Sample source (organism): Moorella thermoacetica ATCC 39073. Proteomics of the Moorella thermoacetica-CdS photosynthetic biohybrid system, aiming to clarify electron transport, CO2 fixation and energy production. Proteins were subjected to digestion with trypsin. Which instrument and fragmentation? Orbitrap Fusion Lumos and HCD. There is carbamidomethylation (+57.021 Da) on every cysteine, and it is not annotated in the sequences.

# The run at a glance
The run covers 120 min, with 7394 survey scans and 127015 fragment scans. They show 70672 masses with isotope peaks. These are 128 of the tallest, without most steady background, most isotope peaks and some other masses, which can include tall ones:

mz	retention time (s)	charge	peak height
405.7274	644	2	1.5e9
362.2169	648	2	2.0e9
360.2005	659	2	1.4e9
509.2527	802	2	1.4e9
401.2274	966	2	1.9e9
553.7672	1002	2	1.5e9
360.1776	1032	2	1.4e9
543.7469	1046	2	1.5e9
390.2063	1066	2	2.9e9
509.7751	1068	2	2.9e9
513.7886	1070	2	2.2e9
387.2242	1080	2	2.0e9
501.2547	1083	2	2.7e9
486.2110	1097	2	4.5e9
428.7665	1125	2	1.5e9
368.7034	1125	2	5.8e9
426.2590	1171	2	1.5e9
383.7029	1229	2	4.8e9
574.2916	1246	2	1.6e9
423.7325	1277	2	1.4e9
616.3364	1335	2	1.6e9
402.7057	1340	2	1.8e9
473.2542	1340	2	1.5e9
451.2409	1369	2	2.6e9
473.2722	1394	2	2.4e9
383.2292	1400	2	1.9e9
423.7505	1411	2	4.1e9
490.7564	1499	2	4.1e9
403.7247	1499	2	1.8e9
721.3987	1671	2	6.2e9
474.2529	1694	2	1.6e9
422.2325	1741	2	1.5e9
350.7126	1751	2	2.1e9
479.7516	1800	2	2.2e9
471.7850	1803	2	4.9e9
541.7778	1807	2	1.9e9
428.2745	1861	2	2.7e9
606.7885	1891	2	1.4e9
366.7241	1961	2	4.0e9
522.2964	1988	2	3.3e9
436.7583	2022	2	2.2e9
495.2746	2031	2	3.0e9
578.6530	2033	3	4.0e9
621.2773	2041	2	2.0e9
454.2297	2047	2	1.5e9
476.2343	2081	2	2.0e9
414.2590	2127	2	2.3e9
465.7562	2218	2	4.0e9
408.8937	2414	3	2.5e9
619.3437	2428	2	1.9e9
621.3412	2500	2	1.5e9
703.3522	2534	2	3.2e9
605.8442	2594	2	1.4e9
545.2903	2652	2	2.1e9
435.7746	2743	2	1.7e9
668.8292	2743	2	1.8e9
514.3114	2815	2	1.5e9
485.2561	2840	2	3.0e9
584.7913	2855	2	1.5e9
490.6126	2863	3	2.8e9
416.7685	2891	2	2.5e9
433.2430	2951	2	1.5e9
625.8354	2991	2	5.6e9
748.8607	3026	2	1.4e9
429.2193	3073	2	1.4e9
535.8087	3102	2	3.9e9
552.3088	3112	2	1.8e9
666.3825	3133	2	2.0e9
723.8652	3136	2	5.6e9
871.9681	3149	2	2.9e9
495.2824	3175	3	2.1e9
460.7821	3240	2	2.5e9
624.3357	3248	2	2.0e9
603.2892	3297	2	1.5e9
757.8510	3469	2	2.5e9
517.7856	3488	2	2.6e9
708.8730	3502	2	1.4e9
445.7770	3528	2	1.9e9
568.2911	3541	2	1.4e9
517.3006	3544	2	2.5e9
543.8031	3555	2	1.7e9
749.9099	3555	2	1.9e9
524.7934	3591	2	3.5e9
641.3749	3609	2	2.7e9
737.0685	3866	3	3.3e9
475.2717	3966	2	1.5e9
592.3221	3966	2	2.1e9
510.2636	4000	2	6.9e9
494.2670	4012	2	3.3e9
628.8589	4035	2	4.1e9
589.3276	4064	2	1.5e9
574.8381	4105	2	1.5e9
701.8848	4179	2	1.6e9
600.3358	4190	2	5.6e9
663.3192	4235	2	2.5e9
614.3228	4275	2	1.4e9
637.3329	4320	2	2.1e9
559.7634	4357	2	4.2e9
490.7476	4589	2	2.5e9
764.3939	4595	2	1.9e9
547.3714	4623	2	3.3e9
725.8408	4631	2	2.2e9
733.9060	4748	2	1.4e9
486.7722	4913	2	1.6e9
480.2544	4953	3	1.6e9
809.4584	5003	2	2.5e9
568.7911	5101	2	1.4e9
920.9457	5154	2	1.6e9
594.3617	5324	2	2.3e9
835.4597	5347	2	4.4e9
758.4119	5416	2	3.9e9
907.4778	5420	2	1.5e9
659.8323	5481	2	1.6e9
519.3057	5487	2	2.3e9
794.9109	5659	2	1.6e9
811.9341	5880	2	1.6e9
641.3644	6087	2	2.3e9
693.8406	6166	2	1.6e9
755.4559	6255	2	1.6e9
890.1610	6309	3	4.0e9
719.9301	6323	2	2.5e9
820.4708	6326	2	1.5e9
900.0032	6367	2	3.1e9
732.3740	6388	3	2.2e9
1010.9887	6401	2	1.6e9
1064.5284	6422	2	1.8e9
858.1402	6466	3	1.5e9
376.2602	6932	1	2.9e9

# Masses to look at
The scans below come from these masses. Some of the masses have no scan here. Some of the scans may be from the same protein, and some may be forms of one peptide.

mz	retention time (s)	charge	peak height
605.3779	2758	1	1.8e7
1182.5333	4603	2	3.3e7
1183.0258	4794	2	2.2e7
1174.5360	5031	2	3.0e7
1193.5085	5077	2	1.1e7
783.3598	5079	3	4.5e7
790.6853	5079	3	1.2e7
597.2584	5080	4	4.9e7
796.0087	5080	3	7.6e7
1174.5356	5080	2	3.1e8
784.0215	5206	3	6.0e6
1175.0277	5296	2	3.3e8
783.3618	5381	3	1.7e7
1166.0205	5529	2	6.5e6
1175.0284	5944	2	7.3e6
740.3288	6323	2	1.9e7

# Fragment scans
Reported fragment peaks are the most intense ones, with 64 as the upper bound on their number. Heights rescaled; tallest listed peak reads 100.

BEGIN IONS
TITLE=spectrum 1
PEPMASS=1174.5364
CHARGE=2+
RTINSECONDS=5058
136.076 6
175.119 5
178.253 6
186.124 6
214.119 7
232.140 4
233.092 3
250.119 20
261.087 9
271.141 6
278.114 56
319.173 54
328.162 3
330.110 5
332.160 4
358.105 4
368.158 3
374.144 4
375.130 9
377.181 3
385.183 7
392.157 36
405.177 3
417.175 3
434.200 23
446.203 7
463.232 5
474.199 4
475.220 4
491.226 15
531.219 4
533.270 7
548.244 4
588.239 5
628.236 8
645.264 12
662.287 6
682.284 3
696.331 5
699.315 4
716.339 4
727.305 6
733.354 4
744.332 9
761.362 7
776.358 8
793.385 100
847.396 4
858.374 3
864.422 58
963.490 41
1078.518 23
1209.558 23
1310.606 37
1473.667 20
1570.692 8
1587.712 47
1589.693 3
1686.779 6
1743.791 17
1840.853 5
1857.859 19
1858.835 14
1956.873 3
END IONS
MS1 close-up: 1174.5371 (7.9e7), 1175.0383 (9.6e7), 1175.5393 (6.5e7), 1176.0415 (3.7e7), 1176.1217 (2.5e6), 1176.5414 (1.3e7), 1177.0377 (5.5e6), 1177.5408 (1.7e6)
Top hit: NYNVNGVNYTMDVAPYVDSGR
Match confidence: 99%
Peak identities: 136.076 = immonium Y | 175.119 = y1 | 186.124 = internal NV-CO | 214.119 = internal NV | 232.140 = y2 | 250.119 = a2 | 261.087 = b2-NH3 | 271.141 = internal VNG | 278.114 = b2 | 319.173 = y3 | 328.162 = internal NVN | 332.160 = internal APY | 374.144 = b3-H2O | 375.130 = b3-NH3 | 377.181 = internal YNV | 385.183 = internal NVNG | 392.157 = b3 | 417.175 = y4-NH3 | 434.200 = y4 | 463.232 = a4 | 474.199 = b4-NH3 | 475.220 = internal PYVD | 491.226 = b4 | 533.270 = y5 | 588.239 = b5-NH3 | 645.264 = b6-NH3 | 662.287 = b6 | 696.331 = y6 | 744.332 = b7-NH3 | 761.362 = b7 | 776.358 = y7-NH3 | 793.385 = y7 | 847.396 = y8-NH3 | 858.374 = b8-NH3 | 864.422 = y8 | 963.490 = y9 | 1078.518 = y10 | 1209.558 = y11 | 1310.606 = y12 | 1473.667 = y13 | 1570.692 = y14-NH3 | 1587.712 = y14 | 1686.779 = y15 | 1743.791 = y16 | 1857.859 = y17

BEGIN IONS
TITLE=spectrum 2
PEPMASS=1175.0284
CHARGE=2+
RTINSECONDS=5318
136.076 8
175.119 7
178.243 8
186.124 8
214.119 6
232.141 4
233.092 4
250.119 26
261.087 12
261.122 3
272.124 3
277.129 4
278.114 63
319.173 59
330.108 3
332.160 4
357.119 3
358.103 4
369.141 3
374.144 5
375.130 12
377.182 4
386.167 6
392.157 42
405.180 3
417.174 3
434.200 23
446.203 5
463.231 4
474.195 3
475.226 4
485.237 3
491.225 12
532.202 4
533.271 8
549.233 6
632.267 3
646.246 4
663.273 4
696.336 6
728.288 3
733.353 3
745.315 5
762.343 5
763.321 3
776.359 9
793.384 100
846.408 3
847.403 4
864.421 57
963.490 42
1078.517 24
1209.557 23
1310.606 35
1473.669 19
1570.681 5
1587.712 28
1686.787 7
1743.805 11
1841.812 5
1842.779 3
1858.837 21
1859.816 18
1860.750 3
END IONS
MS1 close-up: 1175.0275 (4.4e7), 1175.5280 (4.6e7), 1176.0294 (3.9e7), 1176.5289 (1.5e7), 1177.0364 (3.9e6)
Relative to scan 1, the neutral mass is about 0.98 Da heavier. Recurring here: scan 1's y9, y10, y11, y12, y13, y14, y15 and y16. Shifted by that mass: scan 1's b6 to 663.273, b7 to 762.343, y17 to 1858.837.
Top hit: NYNVN[Deamidated]GVNYTMDVAPYVDSGR
Match confidence: 99%
Peak identities: 136.076 = immonium Y | 175.119 = y1 | 186.124 = internal NV-CO | 214.119 = internal NV | 232.141 = y2 | 250.119 = a2 | 261.087 = b2-NH3 | 261.122 = internal PY | 272.124 = internal VN[Deamidated]G | 278.114 = b2 | 319.173 = y3 | 332.160 = internal APY | 374.144 = b3-H2O | 375.130 = b3-NH3 | 377.182 = internal YNV | 386.167 = internal NVN[Deamidated]G | 392.157 = b3 | 417.174 = y4-NH3 | 434.200 = y4 | 463.231 = a4 | 474.195 = b4-NH3 | 491.225 = b4 | 533.271 = y5 | 646.246 = b6-NH3 | 663.273 = b6 | 696.336 = y6 | 745.315 = b7-NH3 | 762.343 = b7 | 776.359 = y7-NH3 | 793.384 = y7 | 846.408 = y8-H2O | 847.403 = y8-NH3 | 864.421 = y8 | 963.490 = y9 | 1078.517 = y10 | 1209.557 = y11 | 1310.606 = y12 | 1473.669 = y13 | 1570.681 = y14-NH3 | 1587.712 = y14 | 1686.787 = y15 | 1743.805 = y16 | 1841.812 = y17-NH3 | 1858.837 = y17

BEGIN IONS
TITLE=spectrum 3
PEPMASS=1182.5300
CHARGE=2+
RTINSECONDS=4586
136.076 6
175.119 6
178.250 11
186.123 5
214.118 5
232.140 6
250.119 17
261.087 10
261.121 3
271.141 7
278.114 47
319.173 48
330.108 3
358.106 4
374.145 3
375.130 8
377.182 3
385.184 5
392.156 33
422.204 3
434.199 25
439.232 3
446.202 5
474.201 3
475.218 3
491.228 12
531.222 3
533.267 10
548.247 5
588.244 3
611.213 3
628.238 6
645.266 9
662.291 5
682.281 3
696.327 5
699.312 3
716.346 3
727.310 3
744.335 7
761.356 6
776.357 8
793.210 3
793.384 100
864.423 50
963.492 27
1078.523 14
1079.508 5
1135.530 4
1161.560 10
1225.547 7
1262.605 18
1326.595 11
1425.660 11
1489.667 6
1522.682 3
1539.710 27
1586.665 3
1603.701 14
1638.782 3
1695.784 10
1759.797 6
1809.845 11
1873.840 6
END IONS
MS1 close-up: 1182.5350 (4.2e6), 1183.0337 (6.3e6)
Compared with scan 1, this peptide measures about 15.99 Da heavier. Shared peaks include scan 1's y3, y4, y5, y6, y7, y8, y9 and y10. Moved by the same mass: that scan's y11 to 1225.547, y12 to 1326.595, y13 to 1489.667, y14 to 1603.701, y16 to 1759.797.
Top hit: NYNVNGVNYTM[Oxidation]DVAPYVDSGR
Match confidence: 99%
Peak identities: 136.076 = immonium Y | 175.119 = y1 | 186.123 = internal NV-CO | 214.118 = internal NV | 232.140 = y2 | 250.119 = a2 | 261.087 = b2-NH3 | 271.141 = internal VNG | 278.114 = b2 | 319.173 = y3 | 374.145 = b3-H2O | 375.130 = b3-NH3 | 377.182 = internal YNV | 385.184 = internal NVNG | 392.156 = b3 | 434.199 = y4 | 474.201 = b4-NH3 | 475.218 = internal PYVD | 491.228 = b4 | 533.267 = y5 | 588.244 = b5-NH3 | 645.266 = b6-NH3 | 662.291 = b6 | 696.327 = y6 | 744.335 = b7-NH3 | 761.356 = b7 | 776.357 = y7-NH3 | 793.384 = y7 | 864.423 = y8 | 963.492 = y9 | 1078.523 = y10 | 1161.560 = y11-CH4SO | 1225.547 = y11 | 1262.605 = y12-CH4SO | 1326.595 = y12 | 1425.660 = y13-CH4SO | 1489.667 = y13 | 1539.710 = y14-CH4SO | 1586.665 = y14-NH3 | 1603.701 = y14 | 1638.782 = y15-CH4SO | 1759.797 = y16 | 1809.845 = y17-CH4SO | 1873.840 = y17

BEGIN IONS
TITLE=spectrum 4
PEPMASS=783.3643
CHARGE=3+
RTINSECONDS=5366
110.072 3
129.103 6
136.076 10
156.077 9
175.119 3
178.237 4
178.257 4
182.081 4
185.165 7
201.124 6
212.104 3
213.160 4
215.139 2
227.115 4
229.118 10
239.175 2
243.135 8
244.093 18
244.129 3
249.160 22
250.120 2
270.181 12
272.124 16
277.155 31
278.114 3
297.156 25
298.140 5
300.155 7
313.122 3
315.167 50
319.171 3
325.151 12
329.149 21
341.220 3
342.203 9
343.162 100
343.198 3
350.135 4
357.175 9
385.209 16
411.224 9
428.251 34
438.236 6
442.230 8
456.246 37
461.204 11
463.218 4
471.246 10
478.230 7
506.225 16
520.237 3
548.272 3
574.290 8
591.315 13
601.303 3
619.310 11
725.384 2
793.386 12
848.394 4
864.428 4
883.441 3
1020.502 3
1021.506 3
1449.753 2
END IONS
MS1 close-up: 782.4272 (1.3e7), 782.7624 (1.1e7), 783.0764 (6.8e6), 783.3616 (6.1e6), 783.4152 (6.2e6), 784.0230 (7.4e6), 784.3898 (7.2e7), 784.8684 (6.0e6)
The same neutral mass as scan 1, in a different charge state, but 5 min later. Recurring here: that scan's b2, y1, y3, y7 and y8.
Top hit: NYNVNGVNYTMDVAPYVDSGR
Match confidence: 90%
Peak identities: 136.076 = immonium Y | 175.119 = y1 | 250.120 = a2 | 278.114 = b2 | 319.171 = y3 | 793.386 = y7 | 864.428 = y8

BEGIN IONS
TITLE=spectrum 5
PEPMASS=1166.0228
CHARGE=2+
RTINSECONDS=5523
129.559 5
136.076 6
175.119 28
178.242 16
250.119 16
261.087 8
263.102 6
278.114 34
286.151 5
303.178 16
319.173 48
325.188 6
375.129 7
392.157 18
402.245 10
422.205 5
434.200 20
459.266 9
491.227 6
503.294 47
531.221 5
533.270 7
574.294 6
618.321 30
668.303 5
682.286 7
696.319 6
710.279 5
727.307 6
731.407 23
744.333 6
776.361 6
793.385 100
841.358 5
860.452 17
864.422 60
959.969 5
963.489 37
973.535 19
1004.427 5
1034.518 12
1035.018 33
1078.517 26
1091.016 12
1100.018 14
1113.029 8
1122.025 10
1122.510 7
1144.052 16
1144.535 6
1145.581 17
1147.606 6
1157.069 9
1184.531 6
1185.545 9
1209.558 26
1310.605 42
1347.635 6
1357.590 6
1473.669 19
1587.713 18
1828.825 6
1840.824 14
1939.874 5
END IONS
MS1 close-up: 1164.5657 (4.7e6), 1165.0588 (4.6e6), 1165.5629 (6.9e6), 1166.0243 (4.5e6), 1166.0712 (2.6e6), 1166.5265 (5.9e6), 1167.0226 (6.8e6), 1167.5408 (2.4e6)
Relative to scan 1, this peptide measures about 17.03 Da lighter. Shared peaks include that scan's y7, y8, y9, y10, y11, y12, y13 and y14. Moved by the same mass: scan 1's b7 to 744.333, y17 to 1840.824.
Top hit: NYNVN[Ammonia-loss]GVNYTMDVAPYVDSGR
Match confidence: 70%
Peak identities: 136.076 = immonium Y | 175.119 = y1 | 250.119 = a2 | 261.087 = b2-NH3 | 278.114 = b2 | 319.173 = y3 | 375.129 = b3-NH3 | 392.157 = b3 | 434.200 = y4 | 491.227 = b4 | 533.270 = y5 | 727.307 = b7-NH3 | 744.333 = b7 | 776.361 = y7-NH3 | 793.385 = y7 | 864.422 = y8 | 963.489 = y9 | 1078.517 = y10 | 1209.558 = y11 | 1310.605 = y12 | 1473.669 = y13 | 1587.713 = y14 | 1840.824 = y17 | 1939.874 = y18

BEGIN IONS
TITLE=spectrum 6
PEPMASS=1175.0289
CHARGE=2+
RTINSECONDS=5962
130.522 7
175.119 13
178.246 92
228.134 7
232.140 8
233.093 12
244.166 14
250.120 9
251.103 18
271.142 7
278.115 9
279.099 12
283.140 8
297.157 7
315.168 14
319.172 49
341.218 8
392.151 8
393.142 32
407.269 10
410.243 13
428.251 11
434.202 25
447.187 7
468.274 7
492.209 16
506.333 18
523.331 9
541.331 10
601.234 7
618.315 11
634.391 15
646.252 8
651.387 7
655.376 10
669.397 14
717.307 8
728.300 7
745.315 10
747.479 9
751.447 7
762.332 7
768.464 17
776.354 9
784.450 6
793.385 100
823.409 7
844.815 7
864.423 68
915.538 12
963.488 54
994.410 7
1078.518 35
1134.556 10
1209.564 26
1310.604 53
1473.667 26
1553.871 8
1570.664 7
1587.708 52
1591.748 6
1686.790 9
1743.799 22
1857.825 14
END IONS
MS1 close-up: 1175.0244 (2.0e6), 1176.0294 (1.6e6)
Same precursor as scan 2, but 11 min later. A modification may sit on another residue here, which would move the fragments between the two sites. Recurring here: scan 2's y9, y10, y11, y12, y13, y14, y15 and y16.
Top hit: NYN[Deamidated]VNGVNYTMDVAPYVDSGR
Match confidence: 75%
Competing matches: N[Deamidated]YNVNGVNYTMDVAPYVDSGR (20%)
Peak identities (best match): 175.119 = y1 | 232.140 = y2 | 250.120 = a2 | 251.103 = internal YN[Deamidated]-CO | 271.142 = internal VNG | 278.115 = b2 | 279.099 = internal YN[Deamidated] | 319.172 = y3 | 393.142 = b3 | 434.202 = y4 | 447.187 = internal TMDV | 492.209 = b4 | 646.252 = b6-NH3 | 745.315 = b7-NH3 | 762.332 = b7 | 776.354 = y7-NH3 | 793.385 = y7 | 864.423 = y8 | 963.488 = y9 | 1078.518 = y10 | 1209.564 = y11 | 1310.604 = y12 | 1473.667 = y13 | 1570.664 = y14-NH3 | 1587.708 = y14 | 1686.790 = y15 | 1743.799 = y16 | 1857.825 = y17

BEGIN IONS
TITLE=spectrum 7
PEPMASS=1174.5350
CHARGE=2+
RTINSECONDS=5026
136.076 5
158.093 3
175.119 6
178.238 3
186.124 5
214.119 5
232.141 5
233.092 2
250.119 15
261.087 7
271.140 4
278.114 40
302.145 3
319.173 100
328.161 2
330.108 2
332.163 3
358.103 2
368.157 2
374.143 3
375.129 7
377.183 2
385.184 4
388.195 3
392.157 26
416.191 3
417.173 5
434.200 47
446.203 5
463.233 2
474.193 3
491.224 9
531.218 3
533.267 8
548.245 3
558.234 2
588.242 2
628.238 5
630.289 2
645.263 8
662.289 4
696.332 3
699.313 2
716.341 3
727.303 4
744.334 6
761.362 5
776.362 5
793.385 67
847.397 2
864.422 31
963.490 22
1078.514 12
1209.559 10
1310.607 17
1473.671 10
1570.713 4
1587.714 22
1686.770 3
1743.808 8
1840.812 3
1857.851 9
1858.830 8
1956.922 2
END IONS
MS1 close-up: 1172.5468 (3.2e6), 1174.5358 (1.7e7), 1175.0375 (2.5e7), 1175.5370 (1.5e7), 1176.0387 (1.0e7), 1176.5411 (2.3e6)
The same precursor as scan 1. Recurring here: that scan's y10, y11, y12, y13, y14, y15, y16 and y17.
Top hit: NYNVNGVNYTMDVAPYVDSGR
Match confidence: 99%
Peak identities: 136.076 = immonium Y | 158.093 = y1-NH3 | 175.119 = y1 | 186.124 = internal NV-CO | 214.119 = internal NV | 232.141 = y2 | 250.119 = a2 | 261.087 = b2-NH3 | 271.140 = internal VNG | 278.114 = b2 | 302.145 = y3-NH3 | 319.173 = y3 | 328.161 = internal NVN | 332.163 = internal APY | 374.143 = b3-H2O | 375.129 = b3-NH3 | 377.183 = internal YNV | 385.184 = internal NVNG | 392.157 = b3 | 416.191 = y4-H2O | 417.173 = y4-NH3 | 434.200 = y4 | 463.233 = a4 | 491.224 = b4 | 533.267 = y5 | 588.242 = b5-NH3 | 645.263 = b6-NH3 | 662.289 = b6 | 696.332 = y6 | 744.334 = b7-NH3 | 761.362 = b7 | 776.362 = y7-NH3 | 793.385 = y7 | 847.397 = y8-NH3 | 864.422 = y8 | 963.490 = y9 | 1078.514 = y10 | 1209.559 = y11 | 1310.607 = y12 | 1473.671 = y13 | 1587.714 = y14 | 1686.770 = y15 | 1743.808 = y16 | 1840.812 = y17-NH3 | 1857.851 = y17 | 1956.922 = y18

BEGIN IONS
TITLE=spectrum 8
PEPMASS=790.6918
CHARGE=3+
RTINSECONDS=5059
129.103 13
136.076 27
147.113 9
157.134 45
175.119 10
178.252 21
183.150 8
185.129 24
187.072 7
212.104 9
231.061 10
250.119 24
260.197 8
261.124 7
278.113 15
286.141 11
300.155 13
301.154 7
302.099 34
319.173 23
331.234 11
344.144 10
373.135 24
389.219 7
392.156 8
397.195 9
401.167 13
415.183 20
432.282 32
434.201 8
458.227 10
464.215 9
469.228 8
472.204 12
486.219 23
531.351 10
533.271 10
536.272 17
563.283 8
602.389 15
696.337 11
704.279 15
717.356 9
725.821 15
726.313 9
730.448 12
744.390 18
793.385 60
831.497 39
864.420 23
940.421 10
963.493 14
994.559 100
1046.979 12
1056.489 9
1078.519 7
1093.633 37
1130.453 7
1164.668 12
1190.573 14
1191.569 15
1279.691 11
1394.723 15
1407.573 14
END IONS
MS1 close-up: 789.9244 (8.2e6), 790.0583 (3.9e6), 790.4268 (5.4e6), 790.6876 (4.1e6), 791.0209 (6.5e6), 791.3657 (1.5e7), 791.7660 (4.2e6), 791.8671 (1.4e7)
Compared with scan 4, the neutral mass is about 21.98 Da heavier. Shared peaks include scan 4's b2, y1, y3, y7 and y8.
Top hit: NYNVNGVNYTMDVAPYVDSGR with a sodium ion in place of a proton (+21.982 Da); the site is not settled
Match confidence: 90%
Peak identities: 136.076 = immonium Y | 175.119 = y1 | 250.119 = a2 | 278.113 = b2 | 319.173 = y3 | 392.156 = b3 | 397.195 = y7²⁺ | 434.201 = y4 | 533.271 = y5 | 696.337 = y6 | 793.385 = y7 | 864.420 = y8 | 940.421 = y17²⁺ | 963.493 = y9 | 1046.979 = y19²⁺ | 1407.573 = b12

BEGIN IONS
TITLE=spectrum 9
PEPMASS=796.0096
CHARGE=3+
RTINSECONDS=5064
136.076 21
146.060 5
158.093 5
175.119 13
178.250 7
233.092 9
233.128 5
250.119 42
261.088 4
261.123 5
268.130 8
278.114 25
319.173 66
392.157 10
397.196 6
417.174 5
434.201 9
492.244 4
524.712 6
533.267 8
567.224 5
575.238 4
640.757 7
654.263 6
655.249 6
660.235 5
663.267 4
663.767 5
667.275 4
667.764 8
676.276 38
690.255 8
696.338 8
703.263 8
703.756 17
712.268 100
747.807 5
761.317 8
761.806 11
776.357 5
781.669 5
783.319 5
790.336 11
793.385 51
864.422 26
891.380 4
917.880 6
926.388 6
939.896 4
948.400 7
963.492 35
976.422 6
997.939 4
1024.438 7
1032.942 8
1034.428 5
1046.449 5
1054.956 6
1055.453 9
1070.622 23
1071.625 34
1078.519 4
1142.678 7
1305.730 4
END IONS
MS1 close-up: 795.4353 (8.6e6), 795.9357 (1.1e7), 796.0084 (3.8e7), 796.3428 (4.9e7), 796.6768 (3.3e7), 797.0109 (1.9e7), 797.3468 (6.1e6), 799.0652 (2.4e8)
Compared with scan 4, this peptide measures about 37.94 Da heavier. The peaks in common include scan 4's b2, y1, y3, y7 and y8.
Top hit: NYNVNGVNYTMDVAPYVDSGR and a calcium ion in place of two protons (+37.947 Da), position not fixed by the fragments
Match confidence: 90%
Peak identities: 136.076 = immonium Y | 158.093 = y1-NH3 | 175.119 = y1 | 233.128 = internal PY-CO | 250.119 = a2 | 261.088 = b2-NH3 | 261.123 = internal PY | 278.114 = b2 | 319.173 = y3 | 392.157 = b3 | 397.196 = y7²⁺ | 417.174 = y4-NH3 | 434.201 = y4 | 533.267 = y5 | 696.338 = y6 | 776.357 = y7-NH3 | 790.336 = parent-NH3³⁺ | 793.385 = y7 | 864.422 = y8 | 891.380 = y16²⁺ | 939.896 = y17-NH3²⁺ | 948.400 = y17²⁺ | 963.492 = y9 | 997.939 = y18²⁺ | 1046.449 = y19-NH3²⁺ | 1054.956 = y19²⁺ | 1055.453 = y19²⁺ 13C

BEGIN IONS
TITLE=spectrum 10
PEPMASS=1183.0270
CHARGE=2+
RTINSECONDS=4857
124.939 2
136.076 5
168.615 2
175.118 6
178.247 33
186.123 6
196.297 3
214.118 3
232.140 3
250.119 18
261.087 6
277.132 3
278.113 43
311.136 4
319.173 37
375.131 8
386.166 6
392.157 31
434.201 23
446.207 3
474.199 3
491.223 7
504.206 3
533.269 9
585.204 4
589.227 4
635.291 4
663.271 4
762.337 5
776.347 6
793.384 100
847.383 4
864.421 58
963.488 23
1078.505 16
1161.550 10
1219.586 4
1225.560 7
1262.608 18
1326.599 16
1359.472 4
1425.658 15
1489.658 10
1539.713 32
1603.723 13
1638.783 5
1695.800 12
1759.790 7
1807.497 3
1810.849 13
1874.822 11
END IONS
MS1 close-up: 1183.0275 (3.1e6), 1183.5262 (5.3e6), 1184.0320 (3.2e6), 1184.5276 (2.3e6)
Compared with scan 3, the neutral mass is about 0.99 Da heavier. Recurring here: that scan's y8, y9, y10, y11, y12, y13, y14 and y16. Shifted by that mass: scan 3's b6 to 663.271, b7 to 762.337, y17 to 1874.822.
Top hit: NYNVN[Deamidated]GVNYTM[Oxidation]DVAPYVDSGR
Match confidence: 99%
Peak identities: 136.076 = immonium Y | 175.118 = y1 | 186.123 = internal NV-CO | 214.118 = internal NV | 232.140 = y2 | 250.119 = a2 | 261.087 = b2-NH3 | 278.113 = b2 | 319.173 = y3 | 375.131 = b3-NH3 | 386.166 = internal NVN[Deamidated]G | 392.157 = b3 | 434.201 = y4 | 474.199 = b4-NH3 | 491.223 = b4 | 533.269 = y5 | 589.227 = b5-NH3 | 663.271 = b6 | 762.337 = b7 | 776.347 = y7-NH3 | 793.384 = y7 | 847.383 = y8-NH3 | 864.421 = y8 | 963.488 = y9 | 1078.505 = y10 | 1161.550 = y11-CH4SO | 1225.560 = y11 | 1262.608 = y12-CH4SO | 1326.599 = y12 | 1425.658 = y13-CH4SO | 1489.658 = y13 | 1539.713 = y14-CH4SO | 1603.723 = y14 | 1638.783 = y15-CH4SO | 1695.800 = y16-CH4SO | 1759.790 = y16 | 1874.822 = y17

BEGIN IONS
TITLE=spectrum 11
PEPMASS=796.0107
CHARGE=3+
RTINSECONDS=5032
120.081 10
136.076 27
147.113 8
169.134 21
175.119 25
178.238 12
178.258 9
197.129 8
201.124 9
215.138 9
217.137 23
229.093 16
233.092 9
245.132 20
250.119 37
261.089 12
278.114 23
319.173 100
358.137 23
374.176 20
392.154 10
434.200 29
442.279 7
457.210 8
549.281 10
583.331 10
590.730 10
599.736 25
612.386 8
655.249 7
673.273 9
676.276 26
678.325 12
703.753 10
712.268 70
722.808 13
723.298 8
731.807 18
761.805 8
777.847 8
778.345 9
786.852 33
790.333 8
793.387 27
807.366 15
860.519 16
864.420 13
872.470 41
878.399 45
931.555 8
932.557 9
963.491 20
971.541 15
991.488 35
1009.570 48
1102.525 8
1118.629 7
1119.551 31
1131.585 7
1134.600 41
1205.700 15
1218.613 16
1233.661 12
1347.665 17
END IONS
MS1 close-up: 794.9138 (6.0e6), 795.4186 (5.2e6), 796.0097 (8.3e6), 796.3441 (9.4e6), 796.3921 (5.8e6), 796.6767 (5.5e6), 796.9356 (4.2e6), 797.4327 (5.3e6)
Top hit: NYNVNGVNYTMDVAPYVDSGR with a potassium ion in place of a proton (+37.956 Da); the site is not settled
Match confidence: 40%
Peak identities: 136.076 = immonium Y | 175.119 = y1 | 250.119 = a2 | 261.089 = b2-NH3 | 278.114 = b2 | 319.173 = y3 | 392.154 = b3 | 434.200 = y4 | 678.325 = y6-H2O | 790.333 = parent-NH3³⁺ | 793.387 = y7 | 864.420 = y8 | 963.491 = y9

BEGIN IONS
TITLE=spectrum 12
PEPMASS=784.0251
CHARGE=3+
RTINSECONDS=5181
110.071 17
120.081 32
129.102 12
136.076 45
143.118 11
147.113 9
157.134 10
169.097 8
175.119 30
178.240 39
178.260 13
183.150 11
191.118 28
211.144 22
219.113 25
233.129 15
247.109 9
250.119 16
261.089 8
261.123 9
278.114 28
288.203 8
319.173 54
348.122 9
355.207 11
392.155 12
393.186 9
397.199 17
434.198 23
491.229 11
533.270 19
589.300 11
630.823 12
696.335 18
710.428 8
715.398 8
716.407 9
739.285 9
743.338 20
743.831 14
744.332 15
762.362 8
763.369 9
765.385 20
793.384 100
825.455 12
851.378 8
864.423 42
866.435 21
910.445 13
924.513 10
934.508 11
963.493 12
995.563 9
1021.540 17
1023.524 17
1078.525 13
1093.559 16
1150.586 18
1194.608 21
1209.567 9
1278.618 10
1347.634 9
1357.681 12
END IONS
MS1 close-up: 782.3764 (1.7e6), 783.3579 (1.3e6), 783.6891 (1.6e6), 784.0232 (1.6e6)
Top hit: NYNVN[Deamidated]GVNYTMDVAPYVDSGR selected as M+1
Match confidence: 40%
Competing matches: NYNVNGVNYTMDVAPYVDSGR selected as M+2 (35%); NYNVNGVN[Deamidated]YTMDVAPYVDSGR selected as M+1 (15%)
Peak identities (best match): 136.076 = immonium Y | 169.097 = internal AP | 175.119 = y1 | 233.129 = internal PY-CO | 250.119 = a2 | 261.089 = b2-NH3 | 261.123 = internal PY | 278.114 = b2 | 319.173 = y3 | 348.122 = internal TMD | 392.155 = b3 | 397.199 = y7²⁺ | 434.198 = y4 | 491.229 = b4 | 533.270 = y5 | 696.335 = y6 | 744.332 = b7-H2O | 793.384 = y7 | 864.423 = y8 | 963.493 = y9 | 1078.525 = y10 | 1209.567 = y11

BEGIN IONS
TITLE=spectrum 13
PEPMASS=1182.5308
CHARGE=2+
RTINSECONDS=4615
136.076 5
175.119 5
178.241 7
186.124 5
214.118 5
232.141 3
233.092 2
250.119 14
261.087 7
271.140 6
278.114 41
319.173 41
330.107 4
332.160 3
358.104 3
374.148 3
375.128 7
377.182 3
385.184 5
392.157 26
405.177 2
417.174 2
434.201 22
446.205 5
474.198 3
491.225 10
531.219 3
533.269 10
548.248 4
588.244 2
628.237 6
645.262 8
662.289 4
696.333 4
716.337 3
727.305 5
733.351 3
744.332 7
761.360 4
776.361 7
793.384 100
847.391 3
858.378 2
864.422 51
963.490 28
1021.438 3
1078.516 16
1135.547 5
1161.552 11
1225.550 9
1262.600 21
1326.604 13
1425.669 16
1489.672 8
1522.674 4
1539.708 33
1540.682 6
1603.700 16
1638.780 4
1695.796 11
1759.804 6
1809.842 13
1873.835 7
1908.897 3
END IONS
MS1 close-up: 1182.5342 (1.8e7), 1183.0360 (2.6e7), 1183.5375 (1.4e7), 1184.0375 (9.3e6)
Same precursor as scan 3 and at about the same time. The peaks in common include scan 3's y9, y10, y11, y12, y13, y14, y16 and y17.
Top hit: NYNVNGVNYTM[Oxidation]DVAPYVDSGR
Match confidence: 99%
Peak identities: 136.076 = immonium Y | 175.119 = y1 | 186.124 = internal NV-CO | 214.118 = internal NV | 232.141 = y2 | 250.119 = a2 | 261.087 = b2-NH3 | 271.140 = internal VNG | 278.114 = b2 | 319.173 = y3 | 332.160 = internal APY | 374.148 = b3-H2O | 375.128 = b3-NH3 | 377.182 = internal YNV | 385.184 = internal NVNG | 392.157 = b3 | 417.174 = y4-NH3 | 434.201 = y4 | 474.198 = b4-NH3 | 491.225 = b4 | 533.269 = y5 | 588.244 = b5-NH3 | 645.262 = b6-NH3 | 662.289 = b6 | 696.333 = y6 | 744.332 = b7-NH3 | 761.360 = b7 | 776.361 = y7-NH3 | 793.384 = y7 | 847.391 = y8-NH3 | 858.378 = b8-NH3 | 864.422 = y8 | 963.490 = y9 | 1021.438 = b9-NH3 | 1078.516 = y10 | 1161.552 = y11-CH4SO | 1225.550 = y11 | 1262.600 = y12-CH4SO | 1326.604 = y12 | 1425.669 = y13-CH4SO | 1489.672 = y13 | 1539.708 = y14-CH4SO | 1603.700 = y14 | 1638.780 = y15-CH4SO | 1695.796 = y16-CH4SO | 1759.804 = y16 | 1809.842 = y17-CH4SO | 1873.835 = y17

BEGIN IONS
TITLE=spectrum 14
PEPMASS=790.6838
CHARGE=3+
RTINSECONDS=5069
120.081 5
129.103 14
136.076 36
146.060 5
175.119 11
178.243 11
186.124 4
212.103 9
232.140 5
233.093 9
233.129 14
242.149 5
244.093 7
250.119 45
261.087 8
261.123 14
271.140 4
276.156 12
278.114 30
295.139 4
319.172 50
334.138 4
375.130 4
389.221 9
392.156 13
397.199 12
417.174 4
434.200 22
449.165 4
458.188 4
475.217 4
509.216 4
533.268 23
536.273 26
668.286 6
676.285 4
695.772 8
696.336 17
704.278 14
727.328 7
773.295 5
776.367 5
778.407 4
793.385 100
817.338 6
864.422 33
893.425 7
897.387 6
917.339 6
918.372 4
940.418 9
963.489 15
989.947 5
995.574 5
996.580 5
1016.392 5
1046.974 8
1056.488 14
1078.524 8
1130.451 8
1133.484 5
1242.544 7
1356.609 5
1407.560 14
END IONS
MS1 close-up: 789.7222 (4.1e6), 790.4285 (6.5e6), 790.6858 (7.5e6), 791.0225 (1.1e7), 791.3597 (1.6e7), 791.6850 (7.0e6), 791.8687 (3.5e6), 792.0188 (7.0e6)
The same neutral mass and time as scan 8, whose y5, y6, y7, y7²⁺, y8, y9, y17²⁺ and y19²⁺ recur. So it is probably the same peptide, though this scan can't settle it alone.
Top hit: no reliable match

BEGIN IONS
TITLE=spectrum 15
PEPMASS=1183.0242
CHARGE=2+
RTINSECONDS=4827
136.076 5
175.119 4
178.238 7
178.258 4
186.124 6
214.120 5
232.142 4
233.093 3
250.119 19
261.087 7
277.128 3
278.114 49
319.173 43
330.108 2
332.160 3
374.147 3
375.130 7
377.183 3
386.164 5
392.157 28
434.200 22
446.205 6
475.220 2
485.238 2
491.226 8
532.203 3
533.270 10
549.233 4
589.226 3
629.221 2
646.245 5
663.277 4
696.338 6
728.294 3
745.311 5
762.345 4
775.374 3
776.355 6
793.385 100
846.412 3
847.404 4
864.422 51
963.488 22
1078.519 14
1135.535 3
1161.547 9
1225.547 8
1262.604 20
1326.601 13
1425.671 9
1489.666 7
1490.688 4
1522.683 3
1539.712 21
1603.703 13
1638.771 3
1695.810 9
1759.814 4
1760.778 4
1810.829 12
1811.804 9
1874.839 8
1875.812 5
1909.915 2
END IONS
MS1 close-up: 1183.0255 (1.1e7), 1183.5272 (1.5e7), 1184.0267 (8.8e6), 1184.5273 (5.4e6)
The same precursor as scan 10. Recurring here: scan 10's y8, y9, y10, y11, y12, y13, y14 and y17.
Top hit: NYNVN[Deamidated]GVNYTM[Oxidation]DVAPYVDSGR
Match confidence: 99%
Peak identities: 136.076 = immonium Y | 175.119 = y1 | 186.124 = internal NV-CO | 214.120 = internal NV | 232.142 = y2 | 250.119 = a2 | 261.087 = b2-NH3 | 278.114 = b2 | 319.173 = y3 | 332.160 = internal APY | 374.147 = b3-H2O | 375.130 = b3-NH3 | 377.183 = internal YNV | 386.164 = internal NVN[Deamidated]G | 392.157 = b3 | 434.200 = y4 | 475.220 = internal PYVD | 491.226 = b4 | 533.270 = y5 | 589.226 = b5-NH3 | 646.245 = b6-NH3 | 663.277 = b6 | 696.338 = y6 | 745.311 = b7-NH3 | 762.345 = b7 | 775.374 = y7-H2O | 776.355 = y7-NH3 | 793.385 = y7 | 846.412 = y8-H2O | 864.422 = y8 | 963.488 = y9 | 1078.519 = y10 | 1225.547 = y11 | 1262.604 = y12-CH4SO | 1326.601 = y12 | 1425.671 = y13-CH4SO | 1489.666 = y13 | 1539.712 = y14-CH4SO | 1603.703 = y14 | 1638.771 = y15-CH4SO | 1695.810 = y16-CH4SO | 1810.829 = y17-CH4SO | 1874.839 = y17

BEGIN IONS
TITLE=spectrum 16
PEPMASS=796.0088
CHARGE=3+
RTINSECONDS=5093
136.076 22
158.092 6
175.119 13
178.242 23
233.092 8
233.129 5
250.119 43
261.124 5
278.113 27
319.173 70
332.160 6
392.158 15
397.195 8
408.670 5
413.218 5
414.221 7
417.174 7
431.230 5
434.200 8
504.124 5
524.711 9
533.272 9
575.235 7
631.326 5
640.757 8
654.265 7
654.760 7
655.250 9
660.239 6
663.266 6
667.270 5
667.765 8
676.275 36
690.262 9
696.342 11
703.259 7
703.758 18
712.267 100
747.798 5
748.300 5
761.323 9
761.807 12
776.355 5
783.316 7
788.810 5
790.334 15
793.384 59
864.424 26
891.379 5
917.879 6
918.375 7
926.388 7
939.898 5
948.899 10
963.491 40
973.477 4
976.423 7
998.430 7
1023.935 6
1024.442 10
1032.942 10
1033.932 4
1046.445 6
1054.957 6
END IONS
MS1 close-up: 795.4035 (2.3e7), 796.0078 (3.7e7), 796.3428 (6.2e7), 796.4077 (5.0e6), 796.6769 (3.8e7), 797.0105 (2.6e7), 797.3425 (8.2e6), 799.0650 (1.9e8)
Same precursor as scan 9 and at about the same time. The peaks in common include that scan's y4, y5, y7, y7²⁺, y8, y9, y16²⁺ and y19²⁺.
Top hit: NYNVNGVNYTMDVAPYVDSGR, carrying a calcium ion in place of two protons (+37.947 Da) at an undetermined site
Match confidence: 90%
Peak identities: 136.076 = immonium Y | 158.092 = y1-NH3 | 175.119 = y1 | 233.129 = internal PY-CO | 250.119 = a2 | 261.124 = internal PY | 278.113 = b2 | 319.173 = y3 | 332.160 = internal APY | 392.158 = b3 | 397.195 = y7²⁺ | 417.174 = y4-NH3 | 431.230 = internal VAPY | 434.200 = y4 | 533.272 = y5 | 747.798 = y13-NH3²⁺ | 748.300 = y13-NH3²⁺ 13C | 776.355 = y7-NH3 | 790.334 = parent-NH3³⁺ | 793.384 = y7 | 864.424 = y8 | 891.379 = y16²⁺ | 963.491 = y9 | 1046.445 = y19-NH3²⁺ | 1054.957 = y19²⁺

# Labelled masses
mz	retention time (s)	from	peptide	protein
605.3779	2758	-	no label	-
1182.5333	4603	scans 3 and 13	NYNVNGVNYTM[Oxidation]DVAPYVDSGR	Copper amine oxidase-like protein (Q2RG10)
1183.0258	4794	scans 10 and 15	NYNVN[Deamidated]GVNYTM[Oxidation]DVAPYVDSGR	Copper amine oxidase-like protein (Q2RG10)
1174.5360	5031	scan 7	NYNVNGVNYTMDVAPYVDSGR	Copper amine oxidase-like protein (Q2RG10)
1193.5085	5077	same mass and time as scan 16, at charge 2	NYNVNGVNYTMDVAPYVDSGR and a calcium ion in place of two protons (+37.947 Da), position not fixed by the fragments	Copper amine oxidase-like protein (Q2RG10)
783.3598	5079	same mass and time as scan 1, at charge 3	NYNVNGVNYTMDVAPYVDSGR	Copper amine oxidase-like protein (Q2RG10)
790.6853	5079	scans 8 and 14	NYNVNGVNYTMDVAPYVDSGR and a sodium ion in place of a proton (+21.982 Da), position not fixed by the fragments	Copper amine oxidase-like protein (Q2RG10)
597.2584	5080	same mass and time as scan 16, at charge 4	NYNVNGVNYTMDVAPYVDSGR plus a calcium ion in place of two protons (+37.947 Da), site not determined	Copper amine oxidase-like protein (Q2RG10)
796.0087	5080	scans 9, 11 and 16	NYNVNGVNYTMDVAPYVDSGR and a calcium ion in place of two protons (+37.947 Da), position not fixed by the fragments	Copper amine oxidase-like protein (Q2RG10)
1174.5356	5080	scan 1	NYNVNGVNYTMDVAPYVDSGR	Copper amine oxidase-like protein (Q2RG10)
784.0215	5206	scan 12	NYNVN[Deamidated]GVNYTMDVAPYVDSGR selected as M+1 (uncertain)	Copper amine oxidase-like protein (Q2RG10)
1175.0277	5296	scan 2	NYNVN[Deamidated]GVNYTMDVAPYVDSGR	Copper amine oxidase-like protein (Q2RG10)
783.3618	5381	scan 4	NYNVNGVNYTMDVAPYVDSGR	Copper amine oxidase-like protein (Q2RG10)
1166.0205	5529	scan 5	NYNVN[Ammonia-loss]GVNYTMDVAPYVDSGR (uncertain)	Copper amine oxidase-like protein (Q2RG10), if the peptide is right
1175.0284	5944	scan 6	NYN[Deamidated]VNGVNYTMDVAPYVDSGR (site uncertain)	Copper amine oxidase-like protein (Q2RG10)
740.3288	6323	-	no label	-